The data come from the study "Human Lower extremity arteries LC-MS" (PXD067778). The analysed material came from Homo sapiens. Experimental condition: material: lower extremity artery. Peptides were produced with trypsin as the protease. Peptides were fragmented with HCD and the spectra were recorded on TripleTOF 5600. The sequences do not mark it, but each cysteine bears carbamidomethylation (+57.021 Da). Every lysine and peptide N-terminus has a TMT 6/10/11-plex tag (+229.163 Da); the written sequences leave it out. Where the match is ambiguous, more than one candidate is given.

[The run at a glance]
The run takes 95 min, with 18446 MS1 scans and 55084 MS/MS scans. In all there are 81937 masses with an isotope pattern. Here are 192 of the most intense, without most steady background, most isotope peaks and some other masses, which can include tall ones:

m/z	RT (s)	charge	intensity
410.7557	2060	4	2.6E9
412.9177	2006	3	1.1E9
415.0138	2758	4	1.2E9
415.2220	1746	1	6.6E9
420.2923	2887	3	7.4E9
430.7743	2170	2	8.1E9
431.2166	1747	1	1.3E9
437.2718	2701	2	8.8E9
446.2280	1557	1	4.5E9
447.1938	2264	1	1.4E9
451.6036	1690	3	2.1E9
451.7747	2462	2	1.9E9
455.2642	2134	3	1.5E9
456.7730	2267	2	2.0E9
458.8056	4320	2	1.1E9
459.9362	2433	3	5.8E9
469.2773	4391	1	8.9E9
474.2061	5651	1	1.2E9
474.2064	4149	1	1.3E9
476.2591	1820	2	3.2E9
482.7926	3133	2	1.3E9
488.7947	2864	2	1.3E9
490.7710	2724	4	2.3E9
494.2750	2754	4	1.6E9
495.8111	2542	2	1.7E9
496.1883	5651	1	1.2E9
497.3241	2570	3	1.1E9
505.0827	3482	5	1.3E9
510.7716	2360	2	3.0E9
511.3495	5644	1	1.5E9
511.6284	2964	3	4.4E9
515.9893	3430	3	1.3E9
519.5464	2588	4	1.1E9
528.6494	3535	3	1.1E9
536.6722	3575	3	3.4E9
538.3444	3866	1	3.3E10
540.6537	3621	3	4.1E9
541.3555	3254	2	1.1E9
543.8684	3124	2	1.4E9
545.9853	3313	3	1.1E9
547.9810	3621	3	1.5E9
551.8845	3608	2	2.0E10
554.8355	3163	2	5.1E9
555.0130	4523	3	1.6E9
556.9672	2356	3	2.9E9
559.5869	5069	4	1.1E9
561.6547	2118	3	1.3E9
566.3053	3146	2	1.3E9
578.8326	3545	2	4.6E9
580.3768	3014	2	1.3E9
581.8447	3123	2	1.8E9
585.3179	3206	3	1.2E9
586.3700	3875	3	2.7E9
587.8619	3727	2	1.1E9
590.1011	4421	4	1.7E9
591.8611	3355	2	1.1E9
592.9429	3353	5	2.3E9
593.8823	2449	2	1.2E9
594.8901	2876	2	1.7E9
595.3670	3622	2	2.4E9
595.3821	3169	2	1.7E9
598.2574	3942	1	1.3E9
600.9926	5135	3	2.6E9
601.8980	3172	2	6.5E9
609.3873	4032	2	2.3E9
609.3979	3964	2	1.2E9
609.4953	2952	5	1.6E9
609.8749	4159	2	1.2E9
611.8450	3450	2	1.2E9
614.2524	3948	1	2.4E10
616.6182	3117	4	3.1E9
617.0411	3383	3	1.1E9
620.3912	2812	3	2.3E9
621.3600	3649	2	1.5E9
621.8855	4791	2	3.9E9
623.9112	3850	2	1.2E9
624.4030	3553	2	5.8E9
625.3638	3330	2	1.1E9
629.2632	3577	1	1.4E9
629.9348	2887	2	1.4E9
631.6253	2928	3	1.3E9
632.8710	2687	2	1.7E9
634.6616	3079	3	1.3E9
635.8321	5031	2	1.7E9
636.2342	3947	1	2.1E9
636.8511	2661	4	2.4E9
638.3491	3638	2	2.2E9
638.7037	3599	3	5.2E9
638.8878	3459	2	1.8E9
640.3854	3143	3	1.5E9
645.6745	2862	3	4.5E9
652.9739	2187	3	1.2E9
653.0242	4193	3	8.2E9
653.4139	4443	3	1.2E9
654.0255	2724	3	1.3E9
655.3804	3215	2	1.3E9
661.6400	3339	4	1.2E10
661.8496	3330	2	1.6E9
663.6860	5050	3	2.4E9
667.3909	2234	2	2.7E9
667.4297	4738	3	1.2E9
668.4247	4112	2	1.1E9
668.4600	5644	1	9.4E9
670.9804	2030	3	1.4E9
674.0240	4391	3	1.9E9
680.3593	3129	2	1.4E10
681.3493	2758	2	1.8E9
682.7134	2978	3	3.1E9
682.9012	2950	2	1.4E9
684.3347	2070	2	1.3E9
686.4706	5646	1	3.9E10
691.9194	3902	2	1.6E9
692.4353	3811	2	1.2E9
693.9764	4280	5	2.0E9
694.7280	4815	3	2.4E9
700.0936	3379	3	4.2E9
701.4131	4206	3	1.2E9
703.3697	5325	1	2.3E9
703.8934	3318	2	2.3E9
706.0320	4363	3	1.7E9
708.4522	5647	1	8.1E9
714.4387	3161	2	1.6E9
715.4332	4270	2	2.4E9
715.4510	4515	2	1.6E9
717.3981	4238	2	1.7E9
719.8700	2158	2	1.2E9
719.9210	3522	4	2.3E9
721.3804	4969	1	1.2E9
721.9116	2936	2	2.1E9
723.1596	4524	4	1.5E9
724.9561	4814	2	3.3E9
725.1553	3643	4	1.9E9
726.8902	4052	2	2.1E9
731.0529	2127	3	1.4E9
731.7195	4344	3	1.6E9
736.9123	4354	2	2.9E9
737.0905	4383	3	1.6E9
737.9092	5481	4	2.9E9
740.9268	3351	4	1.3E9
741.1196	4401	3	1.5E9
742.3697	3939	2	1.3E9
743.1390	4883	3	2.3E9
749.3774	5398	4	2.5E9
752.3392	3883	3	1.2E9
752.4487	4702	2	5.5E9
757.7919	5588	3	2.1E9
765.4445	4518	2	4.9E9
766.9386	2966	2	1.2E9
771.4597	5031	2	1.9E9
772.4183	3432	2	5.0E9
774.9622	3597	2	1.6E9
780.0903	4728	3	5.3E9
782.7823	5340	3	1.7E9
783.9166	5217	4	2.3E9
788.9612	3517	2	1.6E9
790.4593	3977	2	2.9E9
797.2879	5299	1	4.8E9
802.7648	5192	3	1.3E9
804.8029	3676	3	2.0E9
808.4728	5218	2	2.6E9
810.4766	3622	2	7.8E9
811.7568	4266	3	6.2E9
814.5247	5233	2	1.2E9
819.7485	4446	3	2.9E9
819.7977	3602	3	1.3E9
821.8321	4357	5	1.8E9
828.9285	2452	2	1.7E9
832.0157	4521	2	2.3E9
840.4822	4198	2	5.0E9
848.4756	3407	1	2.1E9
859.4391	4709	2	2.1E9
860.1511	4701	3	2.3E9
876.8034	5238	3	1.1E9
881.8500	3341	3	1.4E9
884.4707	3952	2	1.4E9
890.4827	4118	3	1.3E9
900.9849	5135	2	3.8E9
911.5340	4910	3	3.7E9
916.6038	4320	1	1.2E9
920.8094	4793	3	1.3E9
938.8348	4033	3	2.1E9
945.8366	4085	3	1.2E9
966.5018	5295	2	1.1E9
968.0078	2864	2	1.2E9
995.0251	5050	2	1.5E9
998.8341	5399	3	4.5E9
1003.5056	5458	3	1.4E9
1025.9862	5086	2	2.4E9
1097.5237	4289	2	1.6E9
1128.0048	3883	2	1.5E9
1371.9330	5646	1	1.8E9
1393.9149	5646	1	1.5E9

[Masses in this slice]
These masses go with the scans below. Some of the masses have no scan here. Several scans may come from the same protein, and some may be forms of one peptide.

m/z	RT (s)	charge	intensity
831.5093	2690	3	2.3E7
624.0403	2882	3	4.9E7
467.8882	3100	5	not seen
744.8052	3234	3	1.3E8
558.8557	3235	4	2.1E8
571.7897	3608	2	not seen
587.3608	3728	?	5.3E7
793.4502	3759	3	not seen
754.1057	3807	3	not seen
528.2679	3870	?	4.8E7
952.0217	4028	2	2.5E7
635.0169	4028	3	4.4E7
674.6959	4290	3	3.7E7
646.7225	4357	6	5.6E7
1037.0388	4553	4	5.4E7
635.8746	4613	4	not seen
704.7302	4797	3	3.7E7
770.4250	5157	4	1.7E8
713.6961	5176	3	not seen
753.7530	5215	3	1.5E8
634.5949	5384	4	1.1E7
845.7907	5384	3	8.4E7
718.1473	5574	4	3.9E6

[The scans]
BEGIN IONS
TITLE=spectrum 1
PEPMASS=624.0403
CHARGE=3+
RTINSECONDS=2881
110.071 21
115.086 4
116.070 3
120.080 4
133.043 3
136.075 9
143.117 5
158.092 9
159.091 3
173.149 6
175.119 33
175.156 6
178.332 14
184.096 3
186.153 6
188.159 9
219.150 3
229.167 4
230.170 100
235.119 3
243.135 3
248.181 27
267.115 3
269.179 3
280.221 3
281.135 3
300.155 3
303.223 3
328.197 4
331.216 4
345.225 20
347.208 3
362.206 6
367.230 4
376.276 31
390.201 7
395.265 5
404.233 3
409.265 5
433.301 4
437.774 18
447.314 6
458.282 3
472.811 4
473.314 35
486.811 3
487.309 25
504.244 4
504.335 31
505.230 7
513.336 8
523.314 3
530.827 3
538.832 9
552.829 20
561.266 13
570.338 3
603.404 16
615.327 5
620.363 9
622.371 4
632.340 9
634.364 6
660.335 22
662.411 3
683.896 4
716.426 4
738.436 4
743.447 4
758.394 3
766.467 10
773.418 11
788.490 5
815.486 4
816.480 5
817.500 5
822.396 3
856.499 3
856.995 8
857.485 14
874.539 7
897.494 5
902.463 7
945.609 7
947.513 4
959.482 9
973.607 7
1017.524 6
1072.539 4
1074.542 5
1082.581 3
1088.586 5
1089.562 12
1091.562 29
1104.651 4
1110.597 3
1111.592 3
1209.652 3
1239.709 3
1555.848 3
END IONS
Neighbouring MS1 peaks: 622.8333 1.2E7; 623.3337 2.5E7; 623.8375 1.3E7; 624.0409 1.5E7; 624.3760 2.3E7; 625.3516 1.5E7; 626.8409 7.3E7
Rank 1: TKEGVMYVGAK (secure)
From: Gamma-synuclein (SNCG, O76070)
Interpreted peaks:
  376.276 y1
  447.314 y2
  504.335 y3
  603.404 y4
  766.467 y5
  331.216 b1
  409.265 b3++
  874.539 b4
  437.774 b4++
  973.607 b5
  487.309 b5++
  1104.651 b6
  552.829 b6++
  634.364 b7++
  683.896 b8++
  303.223 a1
  945.609 a5
  136.075 Y immonium
  230.170 tag ion
Another precursor seems to contribute: CNGVLEGIR [z=2] - y1 175.119, y3 345.225, b2 504.244, b3 561.266, b4 660.335, y7 743.447, b5 773.418, y8 857.485, b6 902.463, b7 959.482

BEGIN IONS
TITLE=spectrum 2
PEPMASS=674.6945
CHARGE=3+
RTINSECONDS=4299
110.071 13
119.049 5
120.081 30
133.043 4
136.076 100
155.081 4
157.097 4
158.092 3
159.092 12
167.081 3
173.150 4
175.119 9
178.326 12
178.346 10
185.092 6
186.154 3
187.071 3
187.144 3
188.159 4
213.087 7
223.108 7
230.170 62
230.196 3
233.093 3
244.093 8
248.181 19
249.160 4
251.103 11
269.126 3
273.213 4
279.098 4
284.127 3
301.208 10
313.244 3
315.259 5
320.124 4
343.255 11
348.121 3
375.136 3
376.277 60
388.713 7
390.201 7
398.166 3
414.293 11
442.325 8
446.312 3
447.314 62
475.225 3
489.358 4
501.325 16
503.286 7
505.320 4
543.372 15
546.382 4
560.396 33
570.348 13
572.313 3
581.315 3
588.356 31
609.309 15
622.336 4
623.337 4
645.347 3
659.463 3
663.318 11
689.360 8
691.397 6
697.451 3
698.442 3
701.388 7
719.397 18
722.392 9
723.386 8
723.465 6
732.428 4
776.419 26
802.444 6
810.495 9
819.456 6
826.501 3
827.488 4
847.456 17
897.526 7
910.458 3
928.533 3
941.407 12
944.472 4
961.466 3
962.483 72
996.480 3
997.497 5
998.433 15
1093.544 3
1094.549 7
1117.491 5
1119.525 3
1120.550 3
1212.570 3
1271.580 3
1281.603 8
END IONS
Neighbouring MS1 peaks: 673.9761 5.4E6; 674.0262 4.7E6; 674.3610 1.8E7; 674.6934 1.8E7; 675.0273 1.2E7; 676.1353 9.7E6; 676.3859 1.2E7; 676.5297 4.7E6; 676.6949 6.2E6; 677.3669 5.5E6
Rank 1: ALSSMGAN(deam)YSSYLAK (secure)
From: Troponin T, fast skeletal muscle (TNNT3, P45378)
Interpreted peaks:
  376.277 y1
  447.314 y2
  560.396 y3
  723.465 y4
  810.495 y5
  897.526 y6
  301.208 b1
  414.293 b2
  501.325 b3
  588.356 b4
  719.397 b5
  776.419 b6
  847.456 b7
  962.483 b8
  1212.570 b10
  543.372 y3-NH3
  570.348 b4-H2O
  701.388 b5-H2O
  944.472 b8-H2O
  1281.603 b11-H2O
  273.213 a1
  819.456 a7
  187.071 internal AN(deam)
  223.108 internal YS-CO
  233.093 internal YS-H2O
  244.093 internal GAN(deam)
  251.103 internal YS
  279.098 internal N(deam)Y
  375.136 internal MGAN(deam)
  136.076 Y immonium
  230.170 tag ion

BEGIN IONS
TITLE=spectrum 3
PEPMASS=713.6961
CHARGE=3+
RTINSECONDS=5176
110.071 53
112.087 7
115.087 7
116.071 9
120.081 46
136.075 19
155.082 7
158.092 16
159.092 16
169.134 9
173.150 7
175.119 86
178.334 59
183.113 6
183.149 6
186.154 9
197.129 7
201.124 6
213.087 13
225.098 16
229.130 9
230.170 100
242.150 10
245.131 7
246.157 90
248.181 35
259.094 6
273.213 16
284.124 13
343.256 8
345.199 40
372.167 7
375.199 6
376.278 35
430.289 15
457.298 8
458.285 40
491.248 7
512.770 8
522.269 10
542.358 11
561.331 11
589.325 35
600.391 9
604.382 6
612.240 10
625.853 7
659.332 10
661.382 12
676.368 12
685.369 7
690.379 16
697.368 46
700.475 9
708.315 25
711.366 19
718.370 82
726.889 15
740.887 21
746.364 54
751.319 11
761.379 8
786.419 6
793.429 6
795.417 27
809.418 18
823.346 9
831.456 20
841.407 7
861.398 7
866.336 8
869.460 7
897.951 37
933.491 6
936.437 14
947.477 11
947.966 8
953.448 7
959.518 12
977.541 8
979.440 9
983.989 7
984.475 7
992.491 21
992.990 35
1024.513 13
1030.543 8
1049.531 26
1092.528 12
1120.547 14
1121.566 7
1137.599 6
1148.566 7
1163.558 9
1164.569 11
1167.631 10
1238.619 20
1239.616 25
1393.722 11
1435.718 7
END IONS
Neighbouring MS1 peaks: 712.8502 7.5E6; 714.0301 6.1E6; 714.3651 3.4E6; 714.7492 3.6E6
Rank 1: DLMELQALIDSHFEAR and a sodium ion in place of a proton (+21.982 Da), position not fixed by the fragments (probable)
From: Troponin T, fast skeletal muscle (TNNT3, P45378)
Interpreted peaks:
  175.119 y1
  246.157 y2
  375.199 y3
  522.269 y4
  659.332 y5
  746.364 y6
  711.366 y12++
  841.407 y14++
  897.951 y15++
  345.199 b1
  458.285 b2
  589.325 b3
  718.370 b4
  831.456 b5
  959.518 b6
  1030.543 b7
  1393.722 b10
  809.418 b12++
  947.477 b14++
  158.092 y1-NH3
  229.130 y2-NH3
  866.336 y7-NH3
  979.440 y8-NH3
  1092.528 y9-NH3
  1163.558 y10-NH3
  430.289 a2
  561.331 a3
  690.379 a4
  225.098 internal SH
  242.150 internal LQ
  372.167 internal SHF
  110.071 H immonium
  112.087 R-NH3 immonium
  120.081 F immonium
  230.170 tag ion
  1164.569 y10-NH3 isotope

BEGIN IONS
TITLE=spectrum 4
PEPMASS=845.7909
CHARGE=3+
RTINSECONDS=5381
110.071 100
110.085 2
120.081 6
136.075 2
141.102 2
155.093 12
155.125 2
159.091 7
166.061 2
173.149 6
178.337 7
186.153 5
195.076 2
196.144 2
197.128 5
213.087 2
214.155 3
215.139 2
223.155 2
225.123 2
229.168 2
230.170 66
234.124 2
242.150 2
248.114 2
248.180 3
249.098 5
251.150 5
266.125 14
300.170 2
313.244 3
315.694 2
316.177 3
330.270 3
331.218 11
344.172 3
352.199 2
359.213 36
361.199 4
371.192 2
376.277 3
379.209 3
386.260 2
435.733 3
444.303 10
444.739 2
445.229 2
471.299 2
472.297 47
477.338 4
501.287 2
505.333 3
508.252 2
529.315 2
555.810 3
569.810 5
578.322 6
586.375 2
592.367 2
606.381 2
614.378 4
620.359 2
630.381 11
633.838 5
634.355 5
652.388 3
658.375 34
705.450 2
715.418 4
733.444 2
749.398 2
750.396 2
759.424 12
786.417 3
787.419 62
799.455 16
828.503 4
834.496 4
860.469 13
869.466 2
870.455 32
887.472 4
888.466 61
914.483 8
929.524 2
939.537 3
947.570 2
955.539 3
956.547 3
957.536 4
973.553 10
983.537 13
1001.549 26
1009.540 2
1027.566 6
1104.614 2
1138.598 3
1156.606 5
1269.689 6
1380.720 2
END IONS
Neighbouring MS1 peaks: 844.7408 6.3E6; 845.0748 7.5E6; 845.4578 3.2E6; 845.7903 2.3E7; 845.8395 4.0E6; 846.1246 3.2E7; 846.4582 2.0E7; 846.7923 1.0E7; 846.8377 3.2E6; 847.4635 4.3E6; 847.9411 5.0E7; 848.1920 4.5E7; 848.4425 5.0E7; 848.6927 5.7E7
Rank 1: ELWETLHQLEIDKFEF (secure)
From: Troponin T, fast skeletal muscle (TNNT3, P45378)
Interpreted peaks:
  799.455 y4
  914.483 y5
  1027.566 y6
  1156.606 y7
  1269.689 y8
  359.213 b1
  472.297 b2
  658.375 b3
  787.419 b4
  888.466 b5
  1001.549 b6
  1138.598 b7
  569.810 b7++
  633.838 b8++
  1380.720 y9-NH3
  870.455 b5-H2O
  983.537 b6-H2O
  331.218 a1
  444.303 a2
  630.381 a3
  759.424 a4
  860.469 a5
  973.553 a6
  197.128 internal TL-H2O
  214.155 internal QL-CO
  215.139 internal TL
  223.155 internal LH-CO
  242.150 internal QL
  251.150 internal LH
  266.125 internal HQ
  300.170 internal LW
  352.199 internal TLH
  371.192 internal QLE
  379.209 internal LHQ
  477.338 internal KF-CO
  505.333 internal KF
  508.252 internal HQLE
  586.375 internal IDK
  620.359 internal DKF
  715.418 internal EIDK
  733.444 internal IDKF
  749.398 internal DKFE
  110.071 H immonium
  120.081 F immonium
  159.091 W immonium
  230.170 tag ion

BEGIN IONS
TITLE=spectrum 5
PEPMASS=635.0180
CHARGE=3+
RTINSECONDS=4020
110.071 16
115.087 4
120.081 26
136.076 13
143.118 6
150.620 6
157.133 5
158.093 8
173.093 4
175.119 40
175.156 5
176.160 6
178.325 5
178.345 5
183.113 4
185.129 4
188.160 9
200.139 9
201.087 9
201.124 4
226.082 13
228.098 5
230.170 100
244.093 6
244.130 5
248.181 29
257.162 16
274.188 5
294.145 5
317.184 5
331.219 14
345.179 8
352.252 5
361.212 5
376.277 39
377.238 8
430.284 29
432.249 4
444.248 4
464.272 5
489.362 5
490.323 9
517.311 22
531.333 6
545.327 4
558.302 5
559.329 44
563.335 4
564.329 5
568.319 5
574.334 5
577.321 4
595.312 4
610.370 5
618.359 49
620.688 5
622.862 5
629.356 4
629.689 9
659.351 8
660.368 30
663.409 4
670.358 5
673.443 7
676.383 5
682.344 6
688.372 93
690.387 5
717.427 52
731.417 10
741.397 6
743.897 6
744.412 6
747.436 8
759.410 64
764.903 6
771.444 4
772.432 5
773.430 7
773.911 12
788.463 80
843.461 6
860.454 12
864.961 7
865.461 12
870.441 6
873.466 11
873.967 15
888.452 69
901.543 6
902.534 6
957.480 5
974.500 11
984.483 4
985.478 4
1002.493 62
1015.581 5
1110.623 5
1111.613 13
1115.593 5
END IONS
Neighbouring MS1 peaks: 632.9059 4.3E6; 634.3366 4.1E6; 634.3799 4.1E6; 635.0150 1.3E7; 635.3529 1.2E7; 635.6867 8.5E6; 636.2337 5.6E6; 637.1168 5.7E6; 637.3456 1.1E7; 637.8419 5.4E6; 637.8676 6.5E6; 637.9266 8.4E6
Rank 1: TVEEAENIAVTSGVVR (secure)
From: Gamma-synuclein (SNCG, O76070)
Interpreted peaks:
  175.119 y1
  274.188 y2
  517.311 y5
  618.359 y6
  717.427 y7
  788.463 y8
  901.543 y9
  1015.581 y10
  331.219 b1
  430.284 b2
  559.329 b3
  688.372 b4
  759.410 b5
  888.452 b6
  1002.493 b7
  158.093 y1-NH3
  257.162 y2-NH3
  771.444 y8-NH3
  670.358 b4-H2O
  741.397 b5-H2O
  870.441 b6-H2O
  984.483 b7-H2O
  985.478 b7-NH3
  531.333 a3
  731.417 a5
  860.454 a6
  974.500 a7
  157.133 internal IA-CO
  173.093 internal EA-CO
  183.113 internal VT-H2O
  185.129 internal IA
  201.087 internal EA
  201.124 internal VT
  226.082 internal EN-H2O
  244.093 internal EN
  244.130 internal SGV
  345.179 internal VTSG
  230.170 tag ion

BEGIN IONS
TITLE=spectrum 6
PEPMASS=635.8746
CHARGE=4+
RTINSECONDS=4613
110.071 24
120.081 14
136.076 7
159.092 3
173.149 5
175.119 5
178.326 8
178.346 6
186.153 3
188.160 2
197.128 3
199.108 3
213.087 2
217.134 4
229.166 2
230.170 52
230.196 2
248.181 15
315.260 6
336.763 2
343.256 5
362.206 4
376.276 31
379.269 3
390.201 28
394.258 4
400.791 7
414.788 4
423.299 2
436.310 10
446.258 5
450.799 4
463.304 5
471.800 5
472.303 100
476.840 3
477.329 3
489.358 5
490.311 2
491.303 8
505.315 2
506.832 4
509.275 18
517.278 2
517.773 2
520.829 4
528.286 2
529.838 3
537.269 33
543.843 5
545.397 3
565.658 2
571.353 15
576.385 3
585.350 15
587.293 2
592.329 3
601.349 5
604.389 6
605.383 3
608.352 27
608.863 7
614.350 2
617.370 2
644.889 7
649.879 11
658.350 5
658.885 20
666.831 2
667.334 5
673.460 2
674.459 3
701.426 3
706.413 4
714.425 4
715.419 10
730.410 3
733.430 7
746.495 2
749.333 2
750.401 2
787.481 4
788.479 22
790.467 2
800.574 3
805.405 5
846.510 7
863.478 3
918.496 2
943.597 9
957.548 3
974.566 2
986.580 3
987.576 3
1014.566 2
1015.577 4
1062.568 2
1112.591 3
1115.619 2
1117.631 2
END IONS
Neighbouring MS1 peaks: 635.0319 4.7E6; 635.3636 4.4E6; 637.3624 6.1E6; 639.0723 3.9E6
Rank 1: AKELWETLHQLEIDK (secure)
From: Troponin T, fast skeletal muscle (TNNT3, P45378)
Interpreted peaks:
  376.276 y1
  491.303 y2
  604.389 y3
  733.430 y4
  846.510 y5
  974.566 y6
  394.258 b3++
  450.799 b4++
  543.843 b5++
  608.352 b6++
  658.885 b7++
  715.419 b8++
  565.658 b10+++
  957.548 y6-NH3
  649.879 b7-H2O++
  706.413 b8-H2O++
  110.071 H immonium
  159.092 W immonium
  230.170 tag ion

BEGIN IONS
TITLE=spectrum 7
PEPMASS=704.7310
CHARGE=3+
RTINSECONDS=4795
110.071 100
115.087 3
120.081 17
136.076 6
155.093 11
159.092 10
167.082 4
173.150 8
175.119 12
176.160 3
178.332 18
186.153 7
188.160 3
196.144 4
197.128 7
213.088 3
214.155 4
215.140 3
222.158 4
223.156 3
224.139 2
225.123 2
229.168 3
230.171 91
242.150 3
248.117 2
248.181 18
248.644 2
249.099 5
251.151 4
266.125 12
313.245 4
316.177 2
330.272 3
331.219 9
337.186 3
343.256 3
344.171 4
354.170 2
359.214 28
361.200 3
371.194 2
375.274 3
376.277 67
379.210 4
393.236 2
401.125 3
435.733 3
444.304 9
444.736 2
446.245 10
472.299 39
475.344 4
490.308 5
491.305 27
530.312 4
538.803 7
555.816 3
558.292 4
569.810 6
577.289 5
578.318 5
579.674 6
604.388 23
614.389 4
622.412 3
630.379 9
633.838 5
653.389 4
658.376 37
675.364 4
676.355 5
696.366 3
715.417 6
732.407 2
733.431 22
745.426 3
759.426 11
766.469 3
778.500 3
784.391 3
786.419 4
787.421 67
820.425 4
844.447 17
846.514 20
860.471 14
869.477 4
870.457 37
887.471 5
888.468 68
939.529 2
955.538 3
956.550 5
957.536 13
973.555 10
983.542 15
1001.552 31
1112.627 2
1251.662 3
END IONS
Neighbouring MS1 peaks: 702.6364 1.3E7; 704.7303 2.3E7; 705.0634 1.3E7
Against scan 4, this peptide measures about 423.18 Da lighter. Recurring here: scan 4's b1, b2, b3, b4, b5, b6, b7++ and b8++. Shifted by that mass: scan 4's y4 to 376.277 (y1 here), y5 to 491.305 (y2 here), y6 to 604.388 (y3 here), y7 to 733.431 (y4 here), y8 to 846.514 (y5 here).
Rank 1: ELWETLHQLEIDK (secure)
From: Troponin T, fast skeletal muscle (TNNT3, P45378)
Interpreted peaks:
  376.277 y1
  491.305 y2
  604.388 y3
  733.431 y4
  846.514 y5
  359.214 b1
  472.299 b2
  658.376 b3
  787.421 b4
  888.468 b5
  1001.552 b6
  569.810 b7++
  633.838 b8++
  715.417 y4-H2O
  870.457 b5-H2O
  983.542 b6-H2O
  331.219 a1
  444.304 a2
  630.379 a3
  759.426 a4
  860.471 a5
  973.555 a6
  197.128 internal TL-H2O
  214.155 internal QL-CO
  215.140 internal TL
  223.156 internal LH-CO
  242.150 internal QL
  251.151 internal LH
  266.125 internal HQ
  371.194 internal QLE
  379.210 internal LHQ
  110.071 H immonium
  159.092 W immonium
  230.171 tag ion

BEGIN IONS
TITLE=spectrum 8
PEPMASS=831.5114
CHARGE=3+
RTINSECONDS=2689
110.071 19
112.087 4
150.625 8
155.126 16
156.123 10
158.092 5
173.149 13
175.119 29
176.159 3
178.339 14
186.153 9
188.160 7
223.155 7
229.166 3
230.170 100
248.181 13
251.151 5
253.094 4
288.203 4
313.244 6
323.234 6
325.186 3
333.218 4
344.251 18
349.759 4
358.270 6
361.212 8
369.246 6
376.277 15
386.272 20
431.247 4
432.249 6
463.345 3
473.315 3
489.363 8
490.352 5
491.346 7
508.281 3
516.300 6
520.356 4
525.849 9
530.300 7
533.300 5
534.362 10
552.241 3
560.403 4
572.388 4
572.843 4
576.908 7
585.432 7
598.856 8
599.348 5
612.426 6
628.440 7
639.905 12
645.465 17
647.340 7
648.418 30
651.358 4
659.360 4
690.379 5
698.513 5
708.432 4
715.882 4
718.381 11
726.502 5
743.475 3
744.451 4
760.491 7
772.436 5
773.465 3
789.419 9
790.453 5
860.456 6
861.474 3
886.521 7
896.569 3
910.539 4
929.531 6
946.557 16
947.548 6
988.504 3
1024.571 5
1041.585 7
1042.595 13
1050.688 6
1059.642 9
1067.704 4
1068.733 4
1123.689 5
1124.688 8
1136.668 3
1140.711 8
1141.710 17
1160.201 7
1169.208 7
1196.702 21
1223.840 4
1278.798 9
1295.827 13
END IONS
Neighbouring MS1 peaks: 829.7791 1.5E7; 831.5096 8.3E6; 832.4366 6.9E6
Rank 1: RKPLNIDHLGEDKLR at M+1 (secure)
From: Troponin T, fast skeletal muscle (TNNT3, P45378)
Interpreted peaks:
  175.119 y1
  288.203 y2
  645.465 y3
  323.234 y3++
  760.491 y4
  946.557 y6
  1059.642 y7
  1196.702 y8
  598.856 y8++
  386.272 b1
  1067.704 b5
  534.362 b5++
  1295.827 b7
  648.418 b7++
  158.092 y1-NH3
  628.440 y3-NH3
  929.531 y6-NH3
  726.502 b2-NH3
  1050.688 b5-NH3
  525.849 b5-NH3++
  1278.798 b7-NH3
  639.905 b7-NH3++
  708.432 b8-NH3++
  659.360 internal GEDK
  110.071 H immonium
  112.087 R-NH3 immonium
  230.170 tag ion

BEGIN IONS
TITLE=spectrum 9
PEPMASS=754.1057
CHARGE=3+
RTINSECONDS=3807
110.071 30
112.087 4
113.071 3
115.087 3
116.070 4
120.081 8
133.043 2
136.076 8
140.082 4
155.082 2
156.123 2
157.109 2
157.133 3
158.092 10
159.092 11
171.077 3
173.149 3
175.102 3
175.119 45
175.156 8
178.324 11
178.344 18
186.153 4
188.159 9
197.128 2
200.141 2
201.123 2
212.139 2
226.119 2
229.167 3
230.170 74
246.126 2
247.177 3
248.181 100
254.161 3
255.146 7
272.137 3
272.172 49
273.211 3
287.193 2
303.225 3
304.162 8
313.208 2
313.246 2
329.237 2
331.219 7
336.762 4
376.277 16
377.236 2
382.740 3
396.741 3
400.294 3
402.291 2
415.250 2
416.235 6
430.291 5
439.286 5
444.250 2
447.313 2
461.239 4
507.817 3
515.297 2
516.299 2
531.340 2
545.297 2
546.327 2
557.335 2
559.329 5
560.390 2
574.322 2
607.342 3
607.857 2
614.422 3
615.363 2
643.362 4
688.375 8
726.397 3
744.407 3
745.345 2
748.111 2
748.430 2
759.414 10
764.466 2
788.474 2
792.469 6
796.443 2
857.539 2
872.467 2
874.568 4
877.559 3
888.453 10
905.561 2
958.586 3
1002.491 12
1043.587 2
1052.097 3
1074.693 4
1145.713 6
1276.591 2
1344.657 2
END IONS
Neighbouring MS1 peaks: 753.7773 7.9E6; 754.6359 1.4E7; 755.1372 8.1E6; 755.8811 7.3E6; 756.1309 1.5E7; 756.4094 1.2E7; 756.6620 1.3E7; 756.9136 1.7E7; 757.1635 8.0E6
Compared with scan 5, this peptide measures about 357.26 Da heavier. Recurring here: scan 5's b1, b2, b3, b4, b5, b6 and b7. Moved by the same mass: that scan's y5 to 874.568 (y6 here), y7 to 1074.693 (y8 here), y8 to 1145.713 (y9 here).
Rank 1: TVEEAENIAVTSGVVRK (secure)
From: Gamma-synuclein (SNCG, O76070)
Interpreted peaks:
  376.277 y1
  874.568 y6
  1074.693 y8
  1145.713 y9
  331.219 b1
  430.291 b2
  559.329 b3
  688.375 b4
  759.414 b5
  888.453 b6
  1002.491 b7
  614.422 y3-NH3
  857.539 y6-NH3
  958.586 y7-NH3
  303.225 a1
  402.291 a2
  531.340 a3
  748.111 prec-H2O+++
  748.430 prec-NH3+++
  112.087 R-NH3 immonium
  230.170 tag ion

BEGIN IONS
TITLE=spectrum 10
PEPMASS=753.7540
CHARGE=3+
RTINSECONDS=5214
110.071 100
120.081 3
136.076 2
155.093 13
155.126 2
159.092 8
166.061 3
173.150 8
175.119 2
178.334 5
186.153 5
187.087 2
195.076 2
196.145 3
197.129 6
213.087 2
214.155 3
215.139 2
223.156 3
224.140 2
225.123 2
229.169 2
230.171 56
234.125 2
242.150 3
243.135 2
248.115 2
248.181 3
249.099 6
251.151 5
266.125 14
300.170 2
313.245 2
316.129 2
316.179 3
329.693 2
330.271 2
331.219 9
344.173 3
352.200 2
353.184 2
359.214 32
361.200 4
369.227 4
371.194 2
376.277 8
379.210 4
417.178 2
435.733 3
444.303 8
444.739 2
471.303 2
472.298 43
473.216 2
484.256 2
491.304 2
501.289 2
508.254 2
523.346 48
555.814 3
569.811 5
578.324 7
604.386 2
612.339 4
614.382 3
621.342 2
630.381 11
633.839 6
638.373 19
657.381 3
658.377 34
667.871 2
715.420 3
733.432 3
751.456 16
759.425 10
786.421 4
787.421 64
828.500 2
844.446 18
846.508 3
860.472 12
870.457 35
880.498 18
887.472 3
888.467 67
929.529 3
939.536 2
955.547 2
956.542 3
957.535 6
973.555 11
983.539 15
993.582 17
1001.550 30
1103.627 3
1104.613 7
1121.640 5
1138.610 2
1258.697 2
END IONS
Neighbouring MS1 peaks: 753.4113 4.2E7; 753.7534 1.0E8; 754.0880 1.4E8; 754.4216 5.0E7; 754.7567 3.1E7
Against scan 7, this peptide measures about 147.07 Da heavier. Shared peaks include scan 7's b1, b2, b3, b4, b5, b6, b7++ and b8++. Shifted by that mass: that scan's y1 to 523.346 (y2 here), y2 to 638.373 (y3 here), y3 to 751.456 (y4 here), y4 to 880.498 (y5 here), y5 to 993.582 (y6 here).
Rank 1: ELWETLHQLEIDKF (secure)
From: Troponin T, fast skeletal muscle (TNNT3, P45378)
Interpreted peaks:
  523.346 y2
  638.373 y3
  751.456 y4
  880.498 y5
  993.582 y6
  1121.640 y7
  1258.697 y8
  359.214 b1
  472.298 b2
  658.377 b3
  787.421 b4
  888.467 b5
  1001.550 b6
  1138.610 b7
  569.811 b7++
  633.839 b8++
  621.342 y3-NH3
  1103.627 y7-H2O
  1104.613 y7-NH3
  870.457 b5-H2O
  983.539 b6-H2O
  331.219 a1
  444.303 a2
  630.381 a3
  759.425 a4
  860.472 a5
  973.555 a6
  197.129 internal TL-H2O
  214.155 internal QL-CO
  215.139 internal TL
  223.156 internal LH-CO
  225.123 internal LE-H2O
  242.150 internal QL
  243.135 internal LE
  251.151 internal LH
  266.125 internal HQ
  300.170 internal LW
  316.129 internal WE
  352.200 internal TLH
  353.184 internal QLE-H2O
  371.194 internal QLE
  379.210 internal LHQ
  417.178 internal WET
  508.254 internal HQLE
  715.420 internal EIDK
  110.071 H immonium
  120.081 F immonium
  159.092 W immonium
  230.171 tag ion

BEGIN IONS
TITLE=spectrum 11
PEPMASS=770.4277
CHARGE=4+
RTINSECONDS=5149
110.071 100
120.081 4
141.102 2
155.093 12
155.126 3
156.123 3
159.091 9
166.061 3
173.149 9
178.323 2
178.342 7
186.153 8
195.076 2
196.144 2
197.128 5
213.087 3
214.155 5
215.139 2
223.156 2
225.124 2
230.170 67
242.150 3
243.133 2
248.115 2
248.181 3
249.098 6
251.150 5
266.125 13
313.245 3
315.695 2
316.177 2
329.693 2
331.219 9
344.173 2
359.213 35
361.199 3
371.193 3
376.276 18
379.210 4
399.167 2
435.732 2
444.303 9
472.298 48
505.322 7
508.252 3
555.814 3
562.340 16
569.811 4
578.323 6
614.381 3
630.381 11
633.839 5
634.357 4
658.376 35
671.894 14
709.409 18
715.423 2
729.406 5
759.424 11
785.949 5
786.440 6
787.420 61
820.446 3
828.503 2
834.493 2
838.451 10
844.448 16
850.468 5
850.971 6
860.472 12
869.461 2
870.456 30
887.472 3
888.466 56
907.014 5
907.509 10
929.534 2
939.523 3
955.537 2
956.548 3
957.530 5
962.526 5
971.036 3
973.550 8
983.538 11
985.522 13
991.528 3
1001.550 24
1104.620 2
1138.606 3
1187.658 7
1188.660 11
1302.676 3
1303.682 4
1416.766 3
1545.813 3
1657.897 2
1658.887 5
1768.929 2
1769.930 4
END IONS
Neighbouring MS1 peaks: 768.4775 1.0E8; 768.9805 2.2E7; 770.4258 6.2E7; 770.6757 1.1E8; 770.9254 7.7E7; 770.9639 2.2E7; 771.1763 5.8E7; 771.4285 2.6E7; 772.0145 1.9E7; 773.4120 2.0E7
Against scan 4, this peptide measures about 543.33 Da heavier. The peaks in common include scan 4's b2, b3, b4, b5, b6, b7, b7++ and b8++.
Rank 1: ELWETLHQLEIDKFEFGEK (secure)
From: Troponin T, fast skeletal muscle (TNNT3, P45378)
Interpreted peaks:
  376.276 y1
  505.322 y2
  562.340 y3
  709.409 y4
  838.451 y5
  985.522 y6
  671.894 y7++
  729.406 y8++
  785.949 y9++
  850.468 y10++
  907.014 y11++
  971.036 y12++
  359.213 b1
  472.298 b2
  658.376 b3
  787.420 b4
  888.466 b5
  1001.550 b6
  1138.606 b7
  569.811 b7++
  633.839 b8++
  820.446 y5-H2O
  962.526 y12-NH3++
  870.456 b5-H2O
  983.538 b6-H2O
  331.219 a1
  444.303 a2
  630.381 a3
  759.424 a4
  860.472 a5
  197.128 internal TL-H2O
  214.155 internal QL-CO
  215.139 internal TL
  223.156 internal LH-CO
  225.124 internal LE-H2O
  242.150 internal QL
  243.133 internal LE
  251.150 internal LH
  266.125 internal HQ
  371.193 internal QLE
  379.210 internal LHQ
  508.252 internal HQLE
  715.423 internal EIDK
  110.071 H immonium
  120.081 F immonium
  159.091 W immonium
  230.170 tag ion
  850.971 y10++ isotope
  907.509 y11++ isotope

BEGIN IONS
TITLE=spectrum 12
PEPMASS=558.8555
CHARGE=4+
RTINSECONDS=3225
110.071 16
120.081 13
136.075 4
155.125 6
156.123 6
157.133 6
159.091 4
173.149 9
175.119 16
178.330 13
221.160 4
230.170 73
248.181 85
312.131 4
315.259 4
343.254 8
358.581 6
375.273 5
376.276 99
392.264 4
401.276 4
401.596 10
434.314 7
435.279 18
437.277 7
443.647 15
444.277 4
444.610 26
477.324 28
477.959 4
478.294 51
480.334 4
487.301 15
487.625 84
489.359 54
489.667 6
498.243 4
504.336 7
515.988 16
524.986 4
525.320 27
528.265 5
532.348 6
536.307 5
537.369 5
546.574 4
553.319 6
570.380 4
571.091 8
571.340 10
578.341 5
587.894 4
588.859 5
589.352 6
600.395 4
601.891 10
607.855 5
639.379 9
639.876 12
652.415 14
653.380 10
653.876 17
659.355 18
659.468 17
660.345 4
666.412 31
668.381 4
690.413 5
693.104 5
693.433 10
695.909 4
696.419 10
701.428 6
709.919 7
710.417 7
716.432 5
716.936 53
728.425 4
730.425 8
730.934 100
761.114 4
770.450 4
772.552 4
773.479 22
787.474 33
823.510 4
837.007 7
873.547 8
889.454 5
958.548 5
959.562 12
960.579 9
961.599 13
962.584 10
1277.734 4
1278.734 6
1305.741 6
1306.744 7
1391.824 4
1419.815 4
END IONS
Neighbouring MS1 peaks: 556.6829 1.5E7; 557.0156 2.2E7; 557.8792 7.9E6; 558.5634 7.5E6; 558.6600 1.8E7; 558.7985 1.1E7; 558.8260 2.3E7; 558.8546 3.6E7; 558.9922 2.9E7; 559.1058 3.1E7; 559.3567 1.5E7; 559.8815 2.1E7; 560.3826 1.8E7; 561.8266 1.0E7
Rank 1: KKEEEELVALK (secure)
From: Troponin T, fast skeletal muscle (TNNT3, P45378) (or a close relative)
Interpreted peaks:
  376.276 y1
  489.359 y2
  659.468 y4
  772.552 y5
  537.369 b3++
  358.581 b3+++
  601.891 b4++
  401.596 b4+++
  666.412 b5++
  444.610 b5+++
  730.934 b6++
  487.625 b6+++
  787.474 b7++
  525.320 b7+++
  837.007 b8++
  571.340 y8-H2O++
  230.170 tag ion

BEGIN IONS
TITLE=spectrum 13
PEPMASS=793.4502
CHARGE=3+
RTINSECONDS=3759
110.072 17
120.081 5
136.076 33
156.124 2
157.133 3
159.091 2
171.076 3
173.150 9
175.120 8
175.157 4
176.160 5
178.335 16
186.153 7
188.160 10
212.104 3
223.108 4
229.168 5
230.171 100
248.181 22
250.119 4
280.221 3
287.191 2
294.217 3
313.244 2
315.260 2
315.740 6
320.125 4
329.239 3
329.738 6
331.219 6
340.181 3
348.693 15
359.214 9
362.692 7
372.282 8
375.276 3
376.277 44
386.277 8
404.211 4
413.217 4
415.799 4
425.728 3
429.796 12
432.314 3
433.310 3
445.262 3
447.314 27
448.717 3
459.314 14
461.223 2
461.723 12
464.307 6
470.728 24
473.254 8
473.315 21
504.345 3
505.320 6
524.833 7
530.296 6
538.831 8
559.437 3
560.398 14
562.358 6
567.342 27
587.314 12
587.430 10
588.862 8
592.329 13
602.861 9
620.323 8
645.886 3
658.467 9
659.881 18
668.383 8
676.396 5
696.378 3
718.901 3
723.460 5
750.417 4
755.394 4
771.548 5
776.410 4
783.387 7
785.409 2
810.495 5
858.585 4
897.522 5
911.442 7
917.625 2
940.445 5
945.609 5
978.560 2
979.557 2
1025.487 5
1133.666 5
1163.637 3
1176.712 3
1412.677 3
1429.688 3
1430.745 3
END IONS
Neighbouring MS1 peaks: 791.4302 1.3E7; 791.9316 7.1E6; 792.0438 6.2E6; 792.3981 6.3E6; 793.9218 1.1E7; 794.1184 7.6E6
Compared with scan 2, this peptide measures about 356.27 Da heavier. Recurring here: that scan's y1, y2, y3, y4, y5 and y6.
Rank 1: KALSSMGANYSSYLAK (secure)
From: Troponin T, fast skeletal muscle (TNNT3, P45378)
Interpreted peaks:
  376.277 y1
  447.314 y2
  560.398 y3
  723.460 y4
  810.495 y5
  897.522 y6
  587.430 b1
  294.217 b1++
  658.467 b2
  329.738 b2++
  771.548 b3
  386.277 b3++
  858.585 b4
  429.796 b4++
  945.609 b5
  473.315 b5++
  538.831 b6++
  1133.666 b7
  567.342 b7++
  602.861 b8++
  659.881 b9++
  464.307 b5-H2O++
  776.410 b11-NH3++
  559.437 a1
  917.625 a5
  136.076 Y immonium
  230.171 tag ion

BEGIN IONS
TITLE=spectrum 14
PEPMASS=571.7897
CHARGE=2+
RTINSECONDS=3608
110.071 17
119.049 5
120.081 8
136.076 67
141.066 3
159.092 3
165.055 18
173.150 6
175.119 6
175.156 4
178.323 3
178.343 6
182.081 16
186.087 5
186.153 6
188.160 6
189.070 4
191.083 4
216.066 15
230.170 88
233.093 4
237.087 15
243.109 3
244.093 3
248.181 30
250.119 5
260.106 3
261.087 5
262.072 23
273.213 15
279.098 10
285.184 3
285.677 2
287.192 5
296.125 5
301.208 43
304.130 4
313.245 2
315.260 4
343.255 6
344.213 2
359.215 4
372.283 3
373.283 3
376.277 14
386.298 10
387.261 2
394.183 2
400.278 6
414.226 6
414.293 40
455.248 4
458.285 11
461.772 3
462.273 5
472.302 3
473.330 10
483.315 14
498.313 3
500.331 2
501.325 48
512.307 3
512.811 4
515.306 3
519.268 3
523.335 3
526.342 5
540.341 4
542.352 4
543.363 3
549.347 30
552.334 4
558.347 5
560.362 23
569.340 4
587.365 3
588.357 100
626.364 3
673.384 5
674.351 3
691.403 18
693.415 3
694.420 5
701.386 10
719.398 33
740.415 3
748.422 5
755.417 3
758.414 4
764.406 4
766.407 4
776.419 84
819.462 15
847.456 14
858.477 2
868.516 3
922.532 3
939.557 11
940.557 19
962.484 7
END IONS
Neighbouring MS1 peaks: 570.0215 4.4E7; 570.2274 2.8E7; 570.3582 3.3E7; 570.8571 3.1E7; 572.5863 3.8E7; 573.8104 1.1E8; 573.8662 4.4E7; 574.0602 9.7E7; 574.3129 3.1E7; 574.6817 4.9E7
Relative to scan 2, this peptide measures about 879.50 Da lighter. The peaks in common include that scan's b1, b2, b3, b4, b5, b6 and b7.
Rank 1: ALSSMGANY (secure)
From: Troponin T, fast skeletal muscle (TNNT3, P45378)
Interpreted peaks:
  182.081 y1
  296.125 y2
  301.208 b1
  414.293 b2
  501.325 b3
  588.357 b4
  719.398 b5
  776.419 b6
  847.456 b7
  279.098 y2-NH3
  483.315 b3-H2O
  701.386 b5-H2O
  758.414 b6-H2O
  273.213 a1
  386.298 a2
  473.330 a3
  560.362 a4
  691.403 a5
  748.422 a6
  819.462 a7
  186.087 internal AN
  189.070 internal MG
  243.109 internal GAN
  260.106 internal MGA
  136.076 Y immonium
  230.170 tag ion

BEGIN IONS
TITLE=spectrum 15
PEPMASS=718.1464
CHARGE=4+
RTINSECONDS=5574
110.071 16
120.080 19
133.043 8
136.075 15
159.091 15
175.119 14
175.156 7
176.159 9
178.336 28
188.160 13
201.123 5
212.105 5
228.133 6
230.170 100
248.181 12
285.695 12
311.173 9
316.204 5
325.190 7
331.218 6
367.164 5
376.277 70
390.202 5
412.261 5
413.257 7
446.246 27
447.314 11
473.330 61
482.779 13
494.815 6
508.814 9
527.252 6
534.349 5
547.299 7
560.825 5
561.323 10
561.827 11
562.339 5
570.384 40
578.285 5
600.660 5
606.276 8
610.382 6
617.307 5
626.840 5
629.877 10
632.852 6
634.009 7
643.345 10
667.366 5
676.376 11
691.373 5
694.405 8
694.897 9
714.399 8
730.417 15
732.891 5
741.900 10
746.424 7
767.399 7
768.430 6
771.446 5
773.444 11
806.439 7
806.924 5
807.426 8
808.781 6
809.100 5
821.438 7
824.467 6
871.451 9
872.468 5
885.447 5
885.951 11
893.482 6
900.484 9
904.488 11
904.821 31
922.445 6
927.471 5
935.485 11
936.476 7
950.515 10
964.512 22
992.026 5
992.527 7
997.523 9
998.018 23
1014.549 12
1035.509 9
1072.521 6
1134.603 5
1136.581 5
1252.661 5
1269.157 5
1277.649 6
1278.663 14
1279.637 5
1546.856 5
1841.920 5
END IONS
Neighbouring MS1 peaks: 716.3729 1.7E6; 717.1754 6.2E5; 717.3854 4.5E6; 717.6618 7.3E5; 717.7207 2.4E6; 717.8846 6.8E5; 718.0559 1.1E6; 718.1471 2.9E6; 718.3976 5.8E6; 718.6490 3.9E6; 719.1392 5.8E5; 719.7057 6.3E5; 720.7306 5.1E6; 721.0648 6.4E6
Rank 1: TDVNKIEEFLEEVLCPPK with a sodium ion in place of a proton (+21.982 Da); the site is not settled (probable)
From: Chloride intracellular channel protein 4 (CLIC4, Q9Y696)
Interpreted peaks:
  376.277 y1
  473.330 y2
  570.384 y3
  285.695 y3++
  730.417 y4
  547.299 y7++
  741.900 y10++
  808.781 y16+++
  331.218 b1
  446.246 b2
  508.814 b5++
  629.877 b7++
  694.405 b8++
  824.467 b10++
  964.512 b12++
  732.891 y10-H2O++
  390.202 internal EFL
  120.080 F immonium
  133.043 C(cam) immonium
  230.170 tag ion

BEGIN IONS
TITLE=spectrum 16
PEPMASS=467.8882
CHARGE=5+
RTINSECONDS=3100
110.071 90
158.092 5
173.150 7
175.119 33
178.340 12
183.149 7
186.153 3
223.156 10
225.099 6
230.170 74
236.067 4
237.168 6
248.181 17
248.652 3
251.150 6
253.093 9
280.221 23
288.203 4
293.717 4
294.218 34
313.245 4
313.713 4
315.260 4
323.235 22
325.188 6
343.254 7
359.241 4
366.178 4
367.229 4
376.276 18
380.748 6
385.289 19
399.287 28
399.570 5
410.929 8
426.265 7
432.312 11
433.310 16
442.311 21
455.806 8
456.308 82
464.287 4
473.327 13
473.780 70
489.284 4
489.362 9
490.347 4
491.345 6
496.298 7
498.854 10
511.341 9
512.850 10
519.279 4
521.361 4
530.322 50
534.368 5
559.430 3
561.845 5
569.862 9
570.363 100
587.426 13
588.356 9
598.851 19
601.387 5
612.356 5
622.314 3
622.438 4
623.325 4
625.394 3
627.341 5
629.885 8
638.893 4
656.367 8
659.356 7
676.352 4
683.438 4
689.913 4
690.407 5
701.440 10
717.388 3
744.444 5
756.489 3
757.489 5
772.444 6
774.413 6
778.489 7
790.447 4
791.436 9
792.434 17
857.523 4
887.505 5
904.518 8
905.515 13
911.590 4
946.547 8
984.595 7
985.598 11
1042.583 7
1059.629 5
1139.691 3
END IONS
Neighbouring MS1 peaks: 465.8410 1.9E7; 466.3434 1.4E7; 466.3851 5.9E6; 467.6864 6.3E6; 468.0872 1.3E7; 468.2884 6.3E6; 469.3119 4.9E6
Rank 1: KPLNIDHLGEDKLR (secure)
From: Troponin T, fast skeletal muscle (TNNT3, P45378)
Interpreted peaks:
  175.119 y1
  288.203 y2
  323.235 y3++
  380.748 y4++
  946.547 y6
  473.780 y6++
  1059.629 y7
  530.322 y7++
  598.851 y8++
  399.570 y8+++
  656.367 y9++
  587.426 b1
  294.218 b1++
  399.287 b3++
  456.308 b4++
  512.850 b5++
  570.363 b6++
  638.893 b7++
  426.265 b7+++
  158.092 y1-NH3
  561.845 b6-NH3++
  629.885 b7-H2O++
  559.430 a1
  464.287 prec-H2O^5
  223.156 internal HL-CO
  225.099 internal DH-CO
  251.150 internal HL
  253.093 internal DH
  325.188 internal PLN
  366.178 internal IDH
  659.356 internal GEDK
  110.071 H immonium
  230.170 tag ion

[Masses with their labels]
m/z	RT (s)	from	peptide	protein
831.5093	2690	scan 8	RKPLNIDHLGEDKLR at M+1	TNNT3
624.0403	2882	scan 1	TKEGVMYVGAK	SNCG
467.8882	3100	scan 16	KPLNIDHLGEDKLR	TNNT3
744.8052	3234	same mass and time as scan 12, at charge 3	KKEEEELVALK	TNNT3 (or a close relative)
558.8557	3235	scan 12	KKEEEELVALK	TNNT3 (or a close relative)
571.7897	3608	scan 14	ALSSMGANY	TNNT3
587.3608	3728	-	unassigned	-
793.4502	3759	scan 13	KALSSMGANYSSYLAK	TNNT3
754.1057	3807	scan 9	TVEEAENIAVTSGVVRK	SNCG
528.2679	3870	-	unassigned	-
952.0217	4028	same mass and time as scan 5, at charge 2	TVEEAENIAVTSGVVR	SNCG
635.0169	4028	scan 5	TVEEAENIAVTSGVVR	SNCG
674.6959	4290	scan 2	ALSSMGAN(deam)YSSYLAK	TNNT3
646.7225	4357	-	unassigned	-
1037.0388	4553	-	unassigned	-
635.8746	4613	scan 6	AKELWETLHQLEIDK	TNNT3
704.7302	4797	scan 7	ELWETLHQLEIDK	TNNT3
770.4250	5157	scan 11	ELWETLHQLEIDKFEFGEK	TNNT3
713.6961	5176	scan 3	DLMELQALIDSHFEAR and a sodium ion in place of a proton (+21.982 Da), position not fixed by the fragments	TNNT3
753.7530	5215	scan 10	ELWETLHQLEIDKF	TNNT3
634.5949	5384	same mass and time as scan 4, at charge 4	ELWETLHQLEIDKFEF	TNNT3
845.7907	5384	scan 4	ELWETLHQLEIDKFEF	TNNT3
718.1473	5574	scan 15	TDVNKIEEFLEEVLCPPK plus a sodium ion in place of a proton (+21.982 Da), site not determined	CLIC4

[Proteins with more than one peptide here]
- Scans 1, 5 and 9: 3 peptides of Gamma-synuclein (SNCG, O76070). These scans cover residues 33-43 and 81-97 of its 127 residues.
- Scans 2, 3, 4, 6, 7, 8, 10, 11, 12, 13, 14 and 16: 12 peptides of Troponin T, fast skeletal muscle (TNNT3, P45378). These scans cover residues 78-104, 156-171, 194-208 and 211-231 of its 269 residues. 1 of the peptides could also come from a close relative.